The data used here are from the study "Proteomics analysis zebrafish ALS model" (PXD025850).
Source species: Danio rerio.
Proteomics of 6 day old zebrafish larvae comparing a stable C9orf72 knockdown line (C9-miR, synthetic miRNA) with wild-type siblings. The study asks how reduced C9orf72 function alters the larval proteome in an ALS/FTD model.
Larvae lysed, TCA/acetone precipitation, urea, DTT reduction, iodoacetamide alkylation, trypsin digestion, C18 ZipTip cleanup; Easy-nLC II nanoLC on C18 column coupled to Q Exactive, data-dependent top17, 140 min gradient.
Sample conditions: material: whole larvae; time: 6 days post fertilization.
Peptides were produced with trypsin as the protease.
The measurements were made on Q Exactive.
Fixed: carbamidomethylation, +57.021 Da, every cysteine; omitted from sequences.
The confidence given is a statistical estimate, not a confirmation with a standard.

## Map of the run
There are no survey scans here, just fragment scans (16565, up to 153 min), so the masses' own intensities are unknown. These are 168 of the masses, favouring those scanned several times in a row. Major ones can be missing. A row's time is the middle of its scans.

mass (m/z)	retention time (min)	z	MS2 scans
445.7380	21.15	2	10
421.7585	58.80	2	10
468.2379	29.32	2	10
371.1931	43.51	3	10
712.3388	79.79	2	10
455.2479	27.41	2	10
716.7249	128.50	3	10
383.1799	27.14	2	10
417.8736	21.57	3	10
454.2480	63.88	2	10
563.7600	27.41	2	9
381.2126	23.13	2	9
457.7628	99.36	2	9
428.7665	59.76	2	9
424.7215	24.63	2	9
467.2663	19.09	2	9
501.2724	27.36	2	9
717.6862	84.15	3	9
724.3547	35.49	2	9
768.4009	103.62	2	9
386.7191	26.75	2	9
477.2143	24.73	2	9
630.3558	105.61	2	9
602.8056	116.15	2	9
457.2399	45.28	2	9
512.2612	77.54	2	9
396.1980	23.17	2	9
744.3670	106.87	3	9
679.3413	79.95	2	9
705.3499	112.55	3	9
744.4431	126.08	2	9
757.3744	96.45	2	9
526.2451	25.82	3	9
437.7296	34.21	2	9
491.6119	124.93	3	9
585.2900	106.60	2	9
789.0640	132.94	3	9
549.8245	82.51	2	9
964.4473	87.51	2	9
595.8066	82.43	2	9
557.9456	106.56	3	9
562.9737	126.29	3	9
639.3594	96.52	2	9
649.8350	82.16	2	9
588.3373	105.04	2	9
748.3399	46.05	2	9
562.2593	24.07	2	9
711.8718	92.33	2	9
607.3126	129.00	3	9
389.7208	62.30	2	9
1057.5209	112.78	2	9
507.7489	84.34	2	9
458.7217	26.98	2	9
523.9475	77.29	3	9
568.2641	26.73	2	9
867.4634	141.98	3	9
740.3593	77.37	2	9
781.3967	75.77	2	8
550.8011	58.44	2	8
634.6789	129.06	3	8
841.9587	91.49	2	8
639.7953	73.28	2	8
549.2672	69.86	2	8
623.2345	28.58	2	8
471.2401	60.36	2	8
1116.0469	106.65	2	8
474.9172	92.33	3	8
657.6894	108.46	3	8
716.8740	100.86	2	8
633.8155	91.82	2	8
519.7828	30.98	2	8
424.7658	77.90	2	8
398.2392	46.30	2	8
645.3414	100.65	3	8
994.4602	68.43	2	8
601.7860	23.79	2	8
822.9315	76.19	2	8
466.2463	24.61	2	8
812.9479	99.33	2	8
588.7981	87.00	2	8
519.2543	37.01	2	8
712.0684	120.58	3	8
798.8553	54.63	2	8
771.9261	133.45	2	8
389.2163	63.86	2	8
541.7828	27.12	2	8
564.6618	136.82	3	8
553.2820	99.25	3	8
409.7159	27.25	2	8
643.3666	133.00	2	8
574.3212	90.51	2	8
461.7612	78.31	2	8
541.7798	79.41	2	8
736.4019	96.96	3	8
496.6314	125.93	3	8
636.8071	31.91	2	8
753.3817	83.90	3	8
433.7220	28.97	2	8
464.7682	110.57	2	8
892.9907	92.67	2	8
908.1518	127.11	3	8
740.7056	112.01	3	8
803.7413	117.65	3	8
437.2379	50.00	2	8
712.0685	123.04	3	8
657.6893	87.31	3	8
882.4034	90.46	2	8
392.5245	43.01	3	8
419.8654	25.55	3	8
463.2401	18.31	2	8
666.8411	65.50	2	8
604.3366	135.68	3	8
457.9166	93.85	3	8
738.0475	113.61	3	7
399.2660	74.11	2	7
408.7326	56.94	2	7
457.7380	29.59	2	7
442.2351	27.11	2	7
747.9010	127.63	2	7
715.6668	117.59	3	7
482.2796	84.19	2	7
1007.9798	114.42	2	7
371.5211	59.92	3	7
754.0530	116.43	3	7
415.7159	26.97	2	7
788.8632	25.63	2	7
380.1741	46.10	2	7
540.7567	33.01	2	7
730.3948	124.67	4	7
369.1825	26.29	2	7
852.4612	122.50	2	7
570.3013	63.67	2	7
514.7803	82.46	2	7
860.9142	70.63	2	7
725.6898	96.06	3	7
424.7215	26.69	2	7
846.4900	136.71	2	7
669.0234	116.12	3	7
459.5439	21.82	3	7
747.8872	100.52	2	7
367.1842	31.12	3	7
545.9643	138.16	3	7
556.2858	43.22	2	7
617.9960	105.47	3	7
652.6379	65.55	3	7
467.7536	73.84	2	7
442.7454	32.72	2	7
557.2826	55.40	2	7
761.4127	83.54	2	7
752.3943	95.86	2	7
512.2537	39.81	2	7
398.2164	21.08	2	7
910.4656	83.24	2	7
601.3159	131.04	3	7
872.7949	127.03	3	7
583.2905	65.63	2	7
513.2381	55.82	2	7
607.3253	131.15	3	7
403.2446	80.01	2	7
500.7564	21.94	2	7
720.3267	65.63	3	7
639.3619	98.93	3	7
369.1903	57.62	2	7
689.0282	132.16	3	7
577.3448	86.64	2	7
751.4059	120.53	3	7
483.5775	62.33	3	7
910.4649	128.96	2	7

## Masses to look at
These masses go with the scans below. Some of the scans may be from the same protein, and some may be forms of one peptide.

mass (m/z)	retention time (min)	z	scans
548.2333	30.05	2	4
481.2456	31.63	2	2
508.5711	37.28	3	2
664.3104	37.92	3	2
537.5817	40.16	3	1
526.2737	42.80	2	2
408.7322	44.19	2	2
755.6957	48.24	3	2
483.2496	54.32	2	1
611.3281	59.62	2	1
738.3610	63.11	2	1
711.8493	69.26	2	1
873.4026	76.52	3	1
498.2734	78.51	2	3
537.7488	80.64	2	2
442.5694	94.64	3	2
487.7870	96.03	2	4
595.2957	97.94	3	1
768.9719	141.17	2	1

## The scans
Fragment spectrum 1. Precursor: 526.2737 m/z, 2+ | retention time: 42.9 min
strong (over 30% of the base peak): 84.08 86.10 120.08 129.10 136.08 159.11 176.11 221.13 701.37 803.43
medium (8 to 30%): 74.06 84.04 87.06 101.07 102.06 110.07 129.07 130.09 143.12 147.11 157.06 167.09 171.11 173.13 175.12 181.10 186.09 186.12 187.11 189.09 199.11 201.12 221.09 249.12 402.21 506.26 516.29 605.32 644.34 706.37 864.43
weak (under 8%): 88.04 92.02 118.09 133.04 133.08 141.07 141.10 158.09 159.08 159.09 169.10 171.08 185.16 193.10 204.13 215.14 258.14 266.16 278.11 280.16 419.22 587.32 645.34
First choice: FTPTVSGSQK [almost certain, 99%]
Ions assigned:
mz,ion
120.08,imm(F)
129.10,y1-H2O
221.13,a2
803.43,y8
84.08,imm(K-NH3)
706.37,y7
74.06,imm(T)
147.11,y1
506.26,y5
84.04,imm(Q-NH3)
605.32,y6
101.07,imm(Q)
130.09,y1-NH3
249.12,b2
402.21,y8(2+)
258.14,y2-NH3
419.22,y4

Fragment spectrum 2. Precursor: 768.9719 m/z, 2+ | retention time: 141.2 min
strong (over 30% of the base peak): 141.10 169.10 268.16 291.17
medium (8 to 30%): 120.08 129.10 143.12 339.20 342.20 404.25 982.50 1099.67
First choice: GLPAVLQDLLLISGK [highly likely, 90%]
Ions assigned:
mz,ion
169.10,int. PA
268.16,b3
291.17,y3
141.10,int. PA-CO
1099.67,y10
143.12,a2
404.25,y4
339.20,b4
129.10,y1-H2O
342.20,int. DLL

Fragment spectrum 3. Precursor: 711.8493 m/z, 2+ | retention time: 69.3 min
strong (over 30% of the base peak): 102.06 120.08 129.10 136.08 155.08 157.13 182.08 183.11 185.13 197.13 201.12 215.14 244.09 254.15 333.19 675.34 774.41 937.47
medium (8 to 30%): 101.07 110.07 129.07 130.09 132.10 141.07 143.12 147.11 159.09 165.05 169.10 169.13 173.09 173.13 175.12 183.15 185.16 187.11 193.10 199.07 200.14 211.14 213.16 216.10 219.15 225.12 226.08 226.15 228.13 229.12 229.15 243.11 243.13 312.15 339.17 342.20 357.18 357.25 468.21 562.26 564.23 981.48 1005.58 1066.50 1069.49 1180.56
First choice: ELNEYVLNDTGR [almost certain, 99%]
Ions assigned:
mz,ion
136.08,imm(Y)
675.34,y6
215.14,a2
102.06,a1
937.47,y8
774.41,y7
333.19,y3
339.17,b3-H2O
175.12,y1
562.26,y5
243.13,b2
225.12,b2-H2O
1180.56,y10
468.21,b4-H2O
357.18,b3
1066.50,y9

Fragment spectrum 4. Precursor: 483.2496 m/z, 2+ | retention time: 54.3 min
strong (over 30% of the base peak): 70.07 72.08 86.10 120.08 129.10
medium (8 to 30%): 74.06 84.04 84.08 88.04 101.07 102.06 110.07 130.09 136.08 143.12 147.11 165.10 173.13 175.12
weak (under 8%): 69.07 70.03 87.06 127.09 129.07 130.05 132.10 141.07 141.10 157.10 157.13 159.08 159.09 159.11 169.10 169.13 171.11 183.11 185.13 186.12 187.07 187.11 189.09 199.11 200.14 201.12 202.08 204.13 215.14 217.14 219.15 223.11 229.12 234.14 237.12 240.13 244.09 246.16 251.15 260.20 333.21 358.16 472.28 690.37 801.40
First choice: FQDIEVSK [more likely than not, 75%]
Ions assigned:
mz,ion
86.10,imm(L/I)
120.08,imm(F)
72.08,imm(V)
129.10,y1-H2O
84.08,imm(K-NH3)
84.04,imm(E-H2O)
147.11,y1
88.04,imm(D)
102.06,imm(E)
101.07,imm(Q)
130.09,y1-NH3
201.12,int. DI-CO
234.14,y2
690.37,y6
333.21,y3
187.11,int. VS
358.16,int. DIE
229.12,int. DI
244.09,int. QD
801.40,y7-NH3
169.10,int. VS-H2O
159.11,int. VS-CO

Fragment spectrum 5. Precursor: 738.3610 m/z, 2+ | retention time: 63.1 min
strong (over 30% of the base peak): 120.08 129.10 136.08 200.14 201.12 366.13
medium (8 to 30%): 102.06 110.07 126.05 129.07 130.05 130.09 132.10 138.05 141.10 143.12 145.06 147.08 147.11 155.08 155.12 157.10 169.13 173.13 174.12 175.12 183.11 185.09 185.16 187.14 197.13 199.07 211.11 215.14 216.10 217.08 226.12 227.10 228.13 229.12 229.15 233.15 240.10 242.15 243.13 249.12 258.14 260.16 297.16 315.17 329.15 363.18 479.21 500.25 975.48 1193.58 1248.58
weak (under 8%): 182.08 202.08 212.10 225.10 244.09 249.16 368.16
First choice: NLDGTFSQIHSEK [highly likely, 90%]
Ions assigned:
mz,ion
129.10,y1-H2O
200.14,a2
120.08,imm(F)
228.13,b2
110.07,imm(H)
102.06,imm(E)
1248.58,y11
500.25,y4
147.11,y1
130.09,y1-NH3
363.18,y3
211.11,b2-NH3
258.14,y2-H2O
975.48,y8
315.17,a3

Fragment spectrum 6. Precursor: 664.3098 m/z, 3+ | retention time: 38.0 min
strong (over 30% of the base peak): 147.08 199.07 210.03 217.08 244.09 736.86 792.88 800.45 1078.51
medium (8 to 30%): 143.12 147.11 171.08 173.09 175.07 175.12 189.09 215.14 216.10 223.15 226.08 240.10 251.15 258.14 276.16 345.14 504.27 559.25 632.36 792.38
First choice: SSSEQGPSSSEQPAKVEEK [highly likely, 90%]
Ions assigned:
mz,ion
800.45,y7
244.09,b3-H2O
199.07,int. SE-H2O
736.86,y14(2+)
147.08,a2
217.08,int. SE
504.27,y4
147.11,y1
175.07,b2
189.09,int. SE-CO
276.16,y2
792.38,y15-NH3(2+)
632.36,y5
258.14,y2-H2O
345.14,int. SEQ

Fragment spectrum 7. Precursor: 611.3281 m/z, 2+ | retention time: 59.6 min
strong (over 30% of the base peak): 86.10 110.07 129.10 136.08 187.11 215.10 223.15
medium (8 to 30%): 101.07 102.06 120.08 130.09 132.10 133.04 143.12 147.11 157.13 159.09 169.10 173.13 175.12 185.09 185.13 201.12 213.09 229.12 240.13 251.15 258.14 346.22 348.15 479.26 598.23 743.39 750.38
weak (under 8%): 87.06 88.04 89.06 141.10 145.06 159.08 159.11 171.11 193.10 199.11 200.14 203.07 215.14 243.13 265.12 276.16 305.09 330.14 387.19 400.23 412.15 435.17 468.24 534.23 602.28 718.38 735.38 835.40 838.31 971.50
First choice: HLLDPAAVEEK [almost certain, 99%]
Ions assigned:
mz,ion
86.10,imm(L/I)
110.07,imm(H)
129.10,y1-H2O
223.15,a2
251.15,b2
102.06,imm(E)
147.11,y1
743.39,y7
258.14,y2-H2O
130.09,y1-NH3
240.13,int. PAA
479.26,b4
346.22,b3-H2O
88.04,imm(D)
971.50,y9
387.19,y3-H2O
400.23,b8-H2O(2+)
718.38,b7
276.16,y2
468.24,int. PAAVE

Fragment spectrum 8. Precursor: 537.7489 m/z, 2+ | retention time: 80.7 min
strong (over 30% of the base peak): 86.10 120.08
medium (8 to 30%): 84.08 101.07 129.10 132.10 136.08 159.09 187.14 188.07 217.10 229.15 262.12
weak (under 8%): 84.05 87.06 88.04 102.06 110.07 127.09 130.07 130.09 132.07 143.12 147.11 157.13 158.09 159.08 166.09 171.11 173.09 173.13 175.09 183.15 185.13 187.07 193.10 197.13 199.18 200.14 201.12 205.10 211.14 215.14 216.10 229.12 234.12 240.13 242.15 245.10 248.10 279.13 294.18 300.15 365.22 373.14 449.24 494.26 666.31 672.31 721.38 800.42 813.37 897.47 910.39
First choice: FNFGDEAFK [almost certain, 99%]
Ions assigned:
mz,ion
120.08,imm(F)
262.12,b2
129.10,y1-H2O
84.08,imm(K-NH3)
147.11,y1
84.05,imm(E-H2O)
130.09,y1-NH3
102.06,imm(E)
294.18,y2
666.31,y6
813.37,y7
234.12,a2
494.26,y4
87.06,imm(N)
373.14,int. GDEA
365.22,y3
88.04,imm(D)

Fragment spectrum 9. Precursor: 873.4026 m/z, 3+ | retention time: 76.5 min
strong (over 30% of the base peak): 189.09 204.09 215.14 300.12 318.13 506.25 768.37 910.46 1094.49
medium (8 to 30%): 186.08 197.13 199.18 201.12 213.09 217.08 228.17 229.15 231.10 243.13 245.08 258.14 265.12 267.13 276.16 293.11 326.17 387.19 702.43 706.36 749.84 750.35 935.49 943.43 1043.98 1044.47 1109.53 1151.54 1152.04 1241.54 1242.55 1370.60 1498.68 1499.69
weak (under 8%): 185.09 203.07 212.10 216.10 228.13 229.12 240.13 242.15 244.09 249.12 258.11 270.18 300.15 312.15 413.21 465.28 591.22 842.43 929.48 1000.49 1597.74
First choice: STEITSDATDVKEDTDGFTVTEEK [almost certain, 99%]
Ions assigned:
mz,ion
300.12,b3-H2O
318.13,b3
506.25,y4
215.14,int. IT
1094.49,y20(2+)
910.46,y8
189.09,b2
1370.60,y12
706.36,y6
258.14,y2-H2O
201.12,int. TV
197.13,int. IT-H2O
231.10,int. TE
1499.69,y13+i
243.13,int. EI
1043.98,y19(2+)
1242.55,y11+i
1498.68,y13
1241.54,y11
213.09,int. TE-H2O
750.35,y13(2+)+i
228.17,int. VK
276.16,y2
217.08,int. TD
245.08,int. ED
387.19,y3-H2O
749.84,y13(2+)
249.12,int. FT
1597.74,y14
203.07,int. SD
413.21,b4-H2O

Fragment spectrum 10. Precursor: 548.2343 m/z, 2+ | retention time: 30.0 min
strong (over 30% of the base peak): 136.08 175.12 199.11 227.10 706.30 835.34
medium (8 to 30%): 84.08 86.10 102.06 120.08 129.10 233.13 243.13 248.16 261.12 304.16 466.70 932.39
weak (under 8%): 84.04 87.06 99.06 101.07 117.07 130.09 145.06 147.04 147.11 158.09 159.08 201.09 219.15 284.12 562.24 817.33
First choice: YPEGSEEER [almost certain, 99%]
Ions assigned:
mz,ion
136.08,imm(Y)
706.30,y6
835.34,y7
199.11,int. PE-CO
227.10,int. PE
175.12,y1
304.16,y2
466.70,y8(2+)
233.13,a2
932.39,y8
261.12,b2
102.06,imm(E)
84.04,imm(E-H2O)
158.09,y1-NH3
117.07,int. GS-CO
817.33,y7-H2O
284.12,int. PEG
145.06,int. GS
562.24,y4

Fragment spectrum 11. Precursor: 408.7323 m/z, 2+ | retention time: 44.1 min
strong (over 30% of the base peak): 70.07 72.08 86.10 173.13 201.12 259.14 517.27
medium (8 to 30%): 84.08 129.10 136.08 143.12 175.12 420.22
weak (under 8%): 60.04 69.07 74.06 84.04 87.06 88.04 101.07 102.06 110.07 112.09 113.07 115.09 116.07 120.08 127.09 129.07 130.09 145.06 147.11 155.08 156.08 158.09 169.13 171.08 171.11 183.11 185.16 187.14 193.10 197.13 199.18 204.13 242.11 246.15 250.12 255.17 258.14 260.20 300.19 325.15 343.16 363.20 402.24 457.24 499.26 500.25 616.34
First choice: unidentified

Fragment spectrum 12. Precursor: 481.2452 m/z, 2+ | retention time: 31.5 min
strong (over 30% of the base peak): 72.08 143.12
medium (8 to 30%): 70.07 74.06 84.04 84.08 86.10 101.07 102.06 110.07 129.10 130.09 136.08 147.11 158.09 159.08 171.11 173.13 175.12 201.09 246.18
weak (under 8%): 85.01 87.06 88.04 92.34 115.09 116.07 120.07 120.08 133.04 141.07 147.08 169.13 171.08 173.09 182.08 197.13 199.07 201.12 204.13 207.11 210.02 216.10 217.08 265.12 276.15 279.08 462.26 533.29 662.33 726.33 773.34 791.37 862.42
First choice: VAEEATDVK [almost certain, 99%]
Ions assigned:
mz,ion
72.08,imm(V)
143.12,a2
171.11,b2
129.10,y1-H2O
84.08,imm(K-NH3)
74.06,imm(T)
147.11,y1
102.06,imm(E)
246.18,y2
84.04,imm(E-H2O)
130.09,y1-NH3
791.37,y7
662.33,y6
862.42,y8
88.04,imm(D)
462.26,y4
533.29,y5

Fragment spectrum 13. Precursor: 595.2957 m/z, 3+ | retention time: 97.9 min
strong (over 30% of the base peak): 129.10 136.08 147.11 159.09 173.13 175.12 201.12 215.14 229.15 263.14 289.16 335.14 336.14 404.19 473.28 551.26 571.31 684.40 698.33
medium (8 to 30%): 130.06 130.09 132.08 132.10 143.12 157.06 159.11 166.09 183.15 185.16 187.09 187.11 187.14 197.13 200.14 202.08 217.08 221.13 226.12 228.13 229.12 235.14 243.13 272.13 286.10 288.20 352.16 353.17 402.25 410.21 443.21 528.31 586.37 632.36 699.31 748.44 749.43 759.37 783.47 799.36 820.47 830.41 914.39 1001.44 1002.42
First choice: KLVDDIVSDTFFDNR [highly likely, 90%]
Ions assigned:
mz,ion
289.16,y2
551.26,y4
684.40,b6
175.12,y1
571.31,b5
698.33,y5
404.19,y3
1001.44,y8
799.36,y6
914.39,y7
783.47,b7
443.21,int. LVDD
272.13,y2-NH3

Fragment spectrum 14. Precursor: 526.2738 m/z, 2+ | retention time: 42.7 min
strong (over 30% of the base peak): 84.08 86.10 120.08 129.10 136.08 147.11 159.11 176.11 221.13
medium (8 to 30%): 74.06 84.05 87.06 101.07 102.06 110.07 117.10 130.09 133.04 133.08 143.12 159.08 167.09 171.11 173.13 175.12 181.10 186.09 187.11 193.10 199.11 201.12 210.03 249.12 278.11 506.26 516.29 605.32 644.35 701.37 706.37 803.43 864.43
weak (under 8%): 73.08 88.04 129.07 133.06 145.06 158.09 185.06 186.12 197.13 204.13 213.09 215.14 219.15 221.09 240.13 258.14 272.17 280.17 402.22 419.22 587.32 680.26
The same precursor as scan 1 and at about the same time. The peaks in common include that scan's b2, y1, y4, y5, y6, y7, y8 and y8(2+).
First choice: FTPTVSGSQK [almost certain, 99%]
Ions assigned:
mz,ion
120.08,imm(F)
129.10,y1-H2O
84.08,imm(K-NH3)
221.13,a2
147.11,y1
74.06,imm(T)
803.43,y8
706.37,y7
84.05,imm(Q-NH3)
605.32,y6
506.26,y5
101.07,imm(Q)
130.09,y1-NH3
249.12,b2
419.22,y4
402.22,y8(2+)
258.14,y2-NH3

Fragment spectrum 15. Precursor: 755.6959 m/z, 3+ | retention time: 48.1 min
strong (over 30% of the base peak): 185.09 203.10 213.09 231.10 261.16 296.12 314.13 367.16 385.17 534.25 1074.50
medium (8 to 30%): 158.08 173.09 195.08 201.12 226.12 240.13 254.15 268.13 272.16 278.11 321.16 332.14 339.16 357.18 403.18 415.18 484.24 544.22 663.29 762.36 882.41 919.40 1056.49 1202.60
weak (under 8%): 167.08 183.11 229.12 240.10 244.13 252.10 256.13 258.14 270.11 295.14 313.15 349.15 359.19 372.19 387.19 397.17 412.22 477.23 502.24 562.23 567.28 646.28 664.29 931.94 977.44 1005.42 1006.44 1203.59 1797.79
First choice: ETTAVTETTEKPSQVEGSENK [almost certain, 99%]
Ions assigned:
mz,ion
1074.50,y10
385.17,b4-H2O
314.13,b3-H2O
231.10,b2
185.09,int. PS
213.09,b2-H2O
203.10,a2
534.25,y5
261.16,y2
173.09,int. TA
663.29,y6
240.13,int. EK-H2O
332.14,b3
882.41,y16(2+)
357.18,int. QVE
403.18,b4
339.16,int. QVE-H2O
201.12,int. VT
1202.60,y11
762.36,y7
254.15,int. TAV-H2O
484.24,b5-H2O
272.16,int. TAV
1056.49,y10-H2O
477.23,y4
244.13,y2-NH3
183.11,int. VT-H2O
167.08,int. PS-H2O
977.44,y9
412.22,int. PSQV
258.14,int. EK
359.19,int. TEK
313.15,int. PSQ
295.14,int. PSQ-H2O
229.12,int. VE
372.19,y3-H2O
502.24,b5
931.94,y17(2+)

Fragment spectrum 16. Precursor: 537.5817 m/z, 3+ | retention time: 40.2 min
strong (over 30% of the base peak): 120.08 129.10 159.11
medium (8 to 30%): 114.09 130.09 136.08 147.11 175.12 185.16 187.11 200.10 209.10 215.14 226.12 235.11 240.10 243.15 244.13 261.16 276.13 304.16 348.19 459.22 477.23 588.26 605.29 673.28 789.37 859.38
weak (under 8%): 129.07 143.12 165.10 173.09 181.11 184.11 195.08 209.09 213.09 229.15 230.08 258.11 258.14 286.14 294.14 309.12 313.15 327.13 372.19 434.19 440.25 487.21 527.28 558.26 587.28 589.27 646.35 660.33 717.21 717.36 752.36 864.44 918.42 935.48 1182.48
First choice: SVNKEDADFQESNK [almost certain, 99%]
Ions assigned:
mz,ion
159.11,a2
120.08,imm(F)
129.10,y1-H2O
187.11,b2
477.23,y4
348.19,y3
588.26,y5-NH3
147.11,y1
605.29,y5
859.38,b8
261.16,y2
459.22,y4-H2O
243.15,y2-H2O
244.13,y2-NH3
130.09,y1-NH3
276.13,int. FQ
240.10,int. QE-H2O
752.36,y6
587.28,y5-H2O
294.14,y5-H2O(2+)
258.14,int. KE
487.21,int. NKED
1182.48,y10
372.19,int. NKE
258.11,int. QE

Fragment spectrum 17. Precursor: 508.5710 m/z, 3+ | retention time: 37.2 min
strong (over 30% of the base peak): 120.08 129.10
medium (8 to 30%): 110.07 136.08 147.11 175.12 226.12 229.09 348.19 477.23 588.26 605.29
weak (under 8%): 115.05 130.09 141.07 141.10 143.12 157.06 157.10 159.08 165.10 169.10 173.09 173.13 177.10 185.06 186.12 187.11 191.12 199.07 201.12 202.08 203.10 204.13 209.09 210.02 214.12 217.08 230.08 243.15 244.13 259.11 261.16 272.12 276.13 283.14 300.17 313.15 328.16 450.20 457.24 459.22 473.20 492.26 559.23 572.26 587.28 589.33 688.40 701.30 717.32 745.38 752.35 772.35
First choice: VNKDDEAFQESNK [almost certain, 99%]
Ions assigned:
mz,ion
120.08,imm(F)
129.10,y1-H2O
147.11,y1
588.26,y5-NH3
477.23,y4
348.19,y3
605.29,y5
261.16,y2
772.35,b7
130.09,y1-NH3
752.35,y6
244.13,y2-NH3
186.12,a2
587.28,y5-H2O
459.22,y4-H2O
276.13,int. FQ
214.12,b2
199.07,int. ES-H2O
473.20,int. NKDD
701.30,b6
217.08,int. ES
202.08,int. SN
243.15,y2-H2O
572.26,b5
457.24,b4

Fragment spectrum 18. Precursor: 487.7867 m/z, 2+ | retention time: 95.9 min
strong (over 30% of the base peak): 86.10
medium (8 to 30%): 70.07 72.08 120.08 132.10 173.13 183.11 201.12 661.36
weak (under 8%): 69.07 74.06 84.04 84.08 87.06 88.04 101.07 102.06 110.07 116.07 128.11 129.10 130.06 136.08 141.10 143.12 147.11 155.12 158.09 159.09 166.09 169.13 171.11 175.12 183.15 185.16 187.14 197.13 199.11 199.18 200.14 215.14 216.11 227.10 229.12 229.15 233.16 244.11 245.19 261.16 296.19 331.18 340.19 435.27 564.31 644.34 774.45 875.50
First choice: VTIPELFR [almost certain, 99%]
Ions assigned:
mz,ion
86.10,imm(L/I)
661.36,y5
72.08,imm(V)
70.07,imm(P)
120.08,imm(F)
201.12,b2
183.11,b2-H2O
173.13,a2
175.12,y1
435.27,y3
227.10,int. PE
774.45,y6
84.04,imm(E-H2O)
74.06,imm(T)
564.31,y4
187.14,int. TI-CO
296.19,b3-H2O
233.16,int. LF-CO
102.06,imm(E)
340.19,int. IPE
197.13,int. TI-H2O
215.14,int. TI
199.11,int. PE-CO
331.18,y5(2+)
875.50,y7
261.16,int. LF
644.34,y5-NH3
158.09,y1-NH3

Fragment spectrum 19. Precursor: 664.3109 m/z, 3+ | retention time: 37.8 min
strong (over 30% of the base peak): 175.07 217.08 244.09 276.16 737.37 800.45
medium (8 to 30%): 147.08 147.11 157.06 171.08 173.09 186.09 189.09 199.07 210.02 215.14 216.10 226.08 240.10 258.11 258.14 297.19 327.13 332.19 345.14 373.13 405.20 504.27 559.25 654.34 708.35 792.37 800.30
Same precursor as scan 6 and at about the same time. The peaks in common include scan 6's b2, y1, y2, y4 and y7.
First choice: SSSEQGPSSSEQPAKVEEK [highly likely, 90%]
Ions assigned:
mz,ion
800.45,y7
217.08,int. SE
244.09,b3-H2O
276.16,y2
175.07,b2
147.08,a2
147.11,y1
504.27,y4
189.09,int. SE-CO
297.19,int. PAK
199.07,int. SE-H2O
708.35,y13(2+)
258.14,y2-H2O
345.14,int. SEQ
258.11,int. EQ
654.34,int. PAKVEE
405.20,y3
373.13,b4-H2O
157.06,b2-H2O
240.10,int. EQ-H2O
327.13,int. SEQ-H2O
186.09,int. QG

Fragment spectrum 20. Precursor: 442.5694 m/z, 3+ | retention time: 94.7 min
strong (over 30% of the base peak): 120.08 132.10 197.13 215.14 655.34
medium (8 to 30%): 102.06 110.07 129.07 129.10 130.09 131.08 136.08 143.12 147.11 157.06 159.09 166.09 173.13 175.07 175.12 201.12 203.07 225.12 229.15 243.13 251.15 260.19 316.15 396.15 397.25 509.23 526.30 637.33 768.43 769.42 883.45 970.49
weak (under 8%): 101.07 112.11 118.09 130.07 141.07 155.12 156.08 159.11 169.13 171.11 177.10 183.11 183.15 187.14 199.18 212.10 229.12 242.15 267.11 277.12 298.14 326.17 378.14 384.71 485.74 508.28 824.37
First choice: ELLSDIEEHLK [almost certain, 99%]
Ions assigned:
mz,ion
215.14,a2
655.34,y5
110.07,imm(H)
102.06,a1
129.10,y1-H2O
768.43,y6
147.11,y1
526.30,y4
243.13,b2
397.25,y3
396.15,int. EEH
970.49,y8
260.19,y2
883.45,y7
130.09,y1-NH3
225.12,b2-H2O
637.33,y5-H2O
316.15,int. LSD
509.23,int. IEEH
485.74,y8(2+)
384.71,y6(2+)
298.14,int. LSD-H2O
378.14,int. EEH-H2O
508.28,y4-H2O

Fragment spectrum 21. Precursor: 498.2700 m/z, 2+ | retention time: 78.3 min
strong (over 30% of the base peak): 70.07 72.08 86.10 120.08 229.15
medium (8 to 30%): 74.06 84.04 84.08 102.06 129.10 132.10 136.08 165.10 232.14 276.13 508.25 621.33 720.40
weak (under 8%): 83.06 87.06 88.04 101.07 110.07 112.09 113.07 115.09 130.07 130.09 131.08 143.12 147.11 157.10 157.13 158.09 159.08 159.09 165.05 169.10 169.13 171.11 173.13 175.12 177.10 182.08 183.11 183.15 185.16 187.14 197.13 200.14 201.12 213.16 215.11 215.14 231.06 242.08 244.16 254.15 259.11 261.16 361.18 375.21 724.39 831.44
First choice: FQVIFEGR [almost certain, 99%]
Ions assigned:
mz,ion
86.10,imm(L/I)
120.08,imm(F)
72.08,imm(V)
276.13,b2
720.40,y6
621.33,y5
84.04,imm(E-H2O)
232.14,y2
102.06,imm(E)
508.25,y4
175.12,y1
259.11,b2-NH3
185.16,int. VI-CO
101.07,imm(Q)
158.09,y1-NH3
375.21,b3
831.44,y7-NH3
213.16,int. VI
361.18,y3
215.11,y2-NH3
112.09,imm(R-NH3)
261.16,int. IF

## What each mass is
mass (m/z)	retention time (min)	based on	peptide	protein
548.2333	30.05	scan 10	YPEGSEEER	tgm1l1
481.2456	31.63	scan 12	VAEEATDVK	si:ch211-266g18.10
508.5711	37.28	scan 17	VNKDDEAFQESNK	ferroxidase (Q7ZU12)
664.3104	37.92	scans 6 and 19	SSSEQGPSSSEQPAKVEEK	slc2a3a
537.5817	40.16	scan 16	SVNKEDADFQESNK	ferroxidase (Q7ZU12)
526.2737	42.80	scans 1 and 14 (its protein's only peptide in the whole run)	FTPTVSGSQK	tgm1l4 (rests on one peptide)
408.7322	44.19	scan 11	no label	-
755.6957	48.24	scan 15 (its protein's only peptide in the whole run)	ETTAVTETTEKPSQVEGSENK	si:ch211-51e12.7 (rests on one peptide)
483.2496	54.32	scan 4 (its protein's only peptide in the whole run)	FQDIEVSK (uncertain)	lgi2a, if the peptide is right (rests on one peptide)
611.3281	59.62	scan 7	HLLDPAAVEEK	iars1
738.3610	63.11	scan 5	NLDGTFSQIHSEK	tgm1l1
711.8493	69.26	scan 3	ELNEYVLNDTGR	tgm1l1
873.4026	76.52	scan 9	STEITSDATDVKEDTDGFTVTEEK	si:ch211-266g18.10
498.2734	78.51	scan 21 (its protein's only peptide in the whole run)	FQVIFEGR	wu:fb63a08 (rests on one peptide)
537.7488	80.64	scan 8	FNFGDEAFK	ddx1
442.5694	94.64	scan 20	ELLSDIEEHLK	ddx1
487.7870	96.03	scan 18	VTIPELFR	slc2a3a
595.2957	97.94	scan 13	KLVDDIVSDTFFDNR	ferroxidase (Q7ZU12)
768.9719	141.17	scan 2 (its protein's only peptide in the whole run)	GLPAVLQDLLLISGK	mslnb (rests on one peptide)

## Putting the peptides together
- Scans 3, 5 and 10: 3 peptides of Protein-glutamine gamma-glutamyltransferase K (tgm1l1, A0ACD6B7Y3). These scans cover residues 254-265, 500-512 and 538-546 of its 783 residues.
- Scans 6, 18 and 19: 2 peptides of Solute carrier family 2, facilitated glucose transporter member 5 (slc2a3a, A0A8M2B5Y7). These scans cover residues 257-264 and 536-554 of its 575 residues.
- Scans 8 and 20: 2 peptides of ATP-dependent RNA helicase (ddx1, F1R2L8). These scans cover residues 240-248 and 657-667 of its 740 residues.
- Scans 9 and 12: 2 peptides of Uncharacterized protein si:ch211-266g18.10 isoform X1 (si:ch211-266g18.10, A0A8M9P0E4). These scans cover residues 441-449 and 854-877 of its 2692 residues.
- Scans 13, 16 and 17: 3 peptides of ferroxidase (cp, Q7ZU12). These scans cover residues 249-261, 399-413 and 619-632 of its 1087 residues.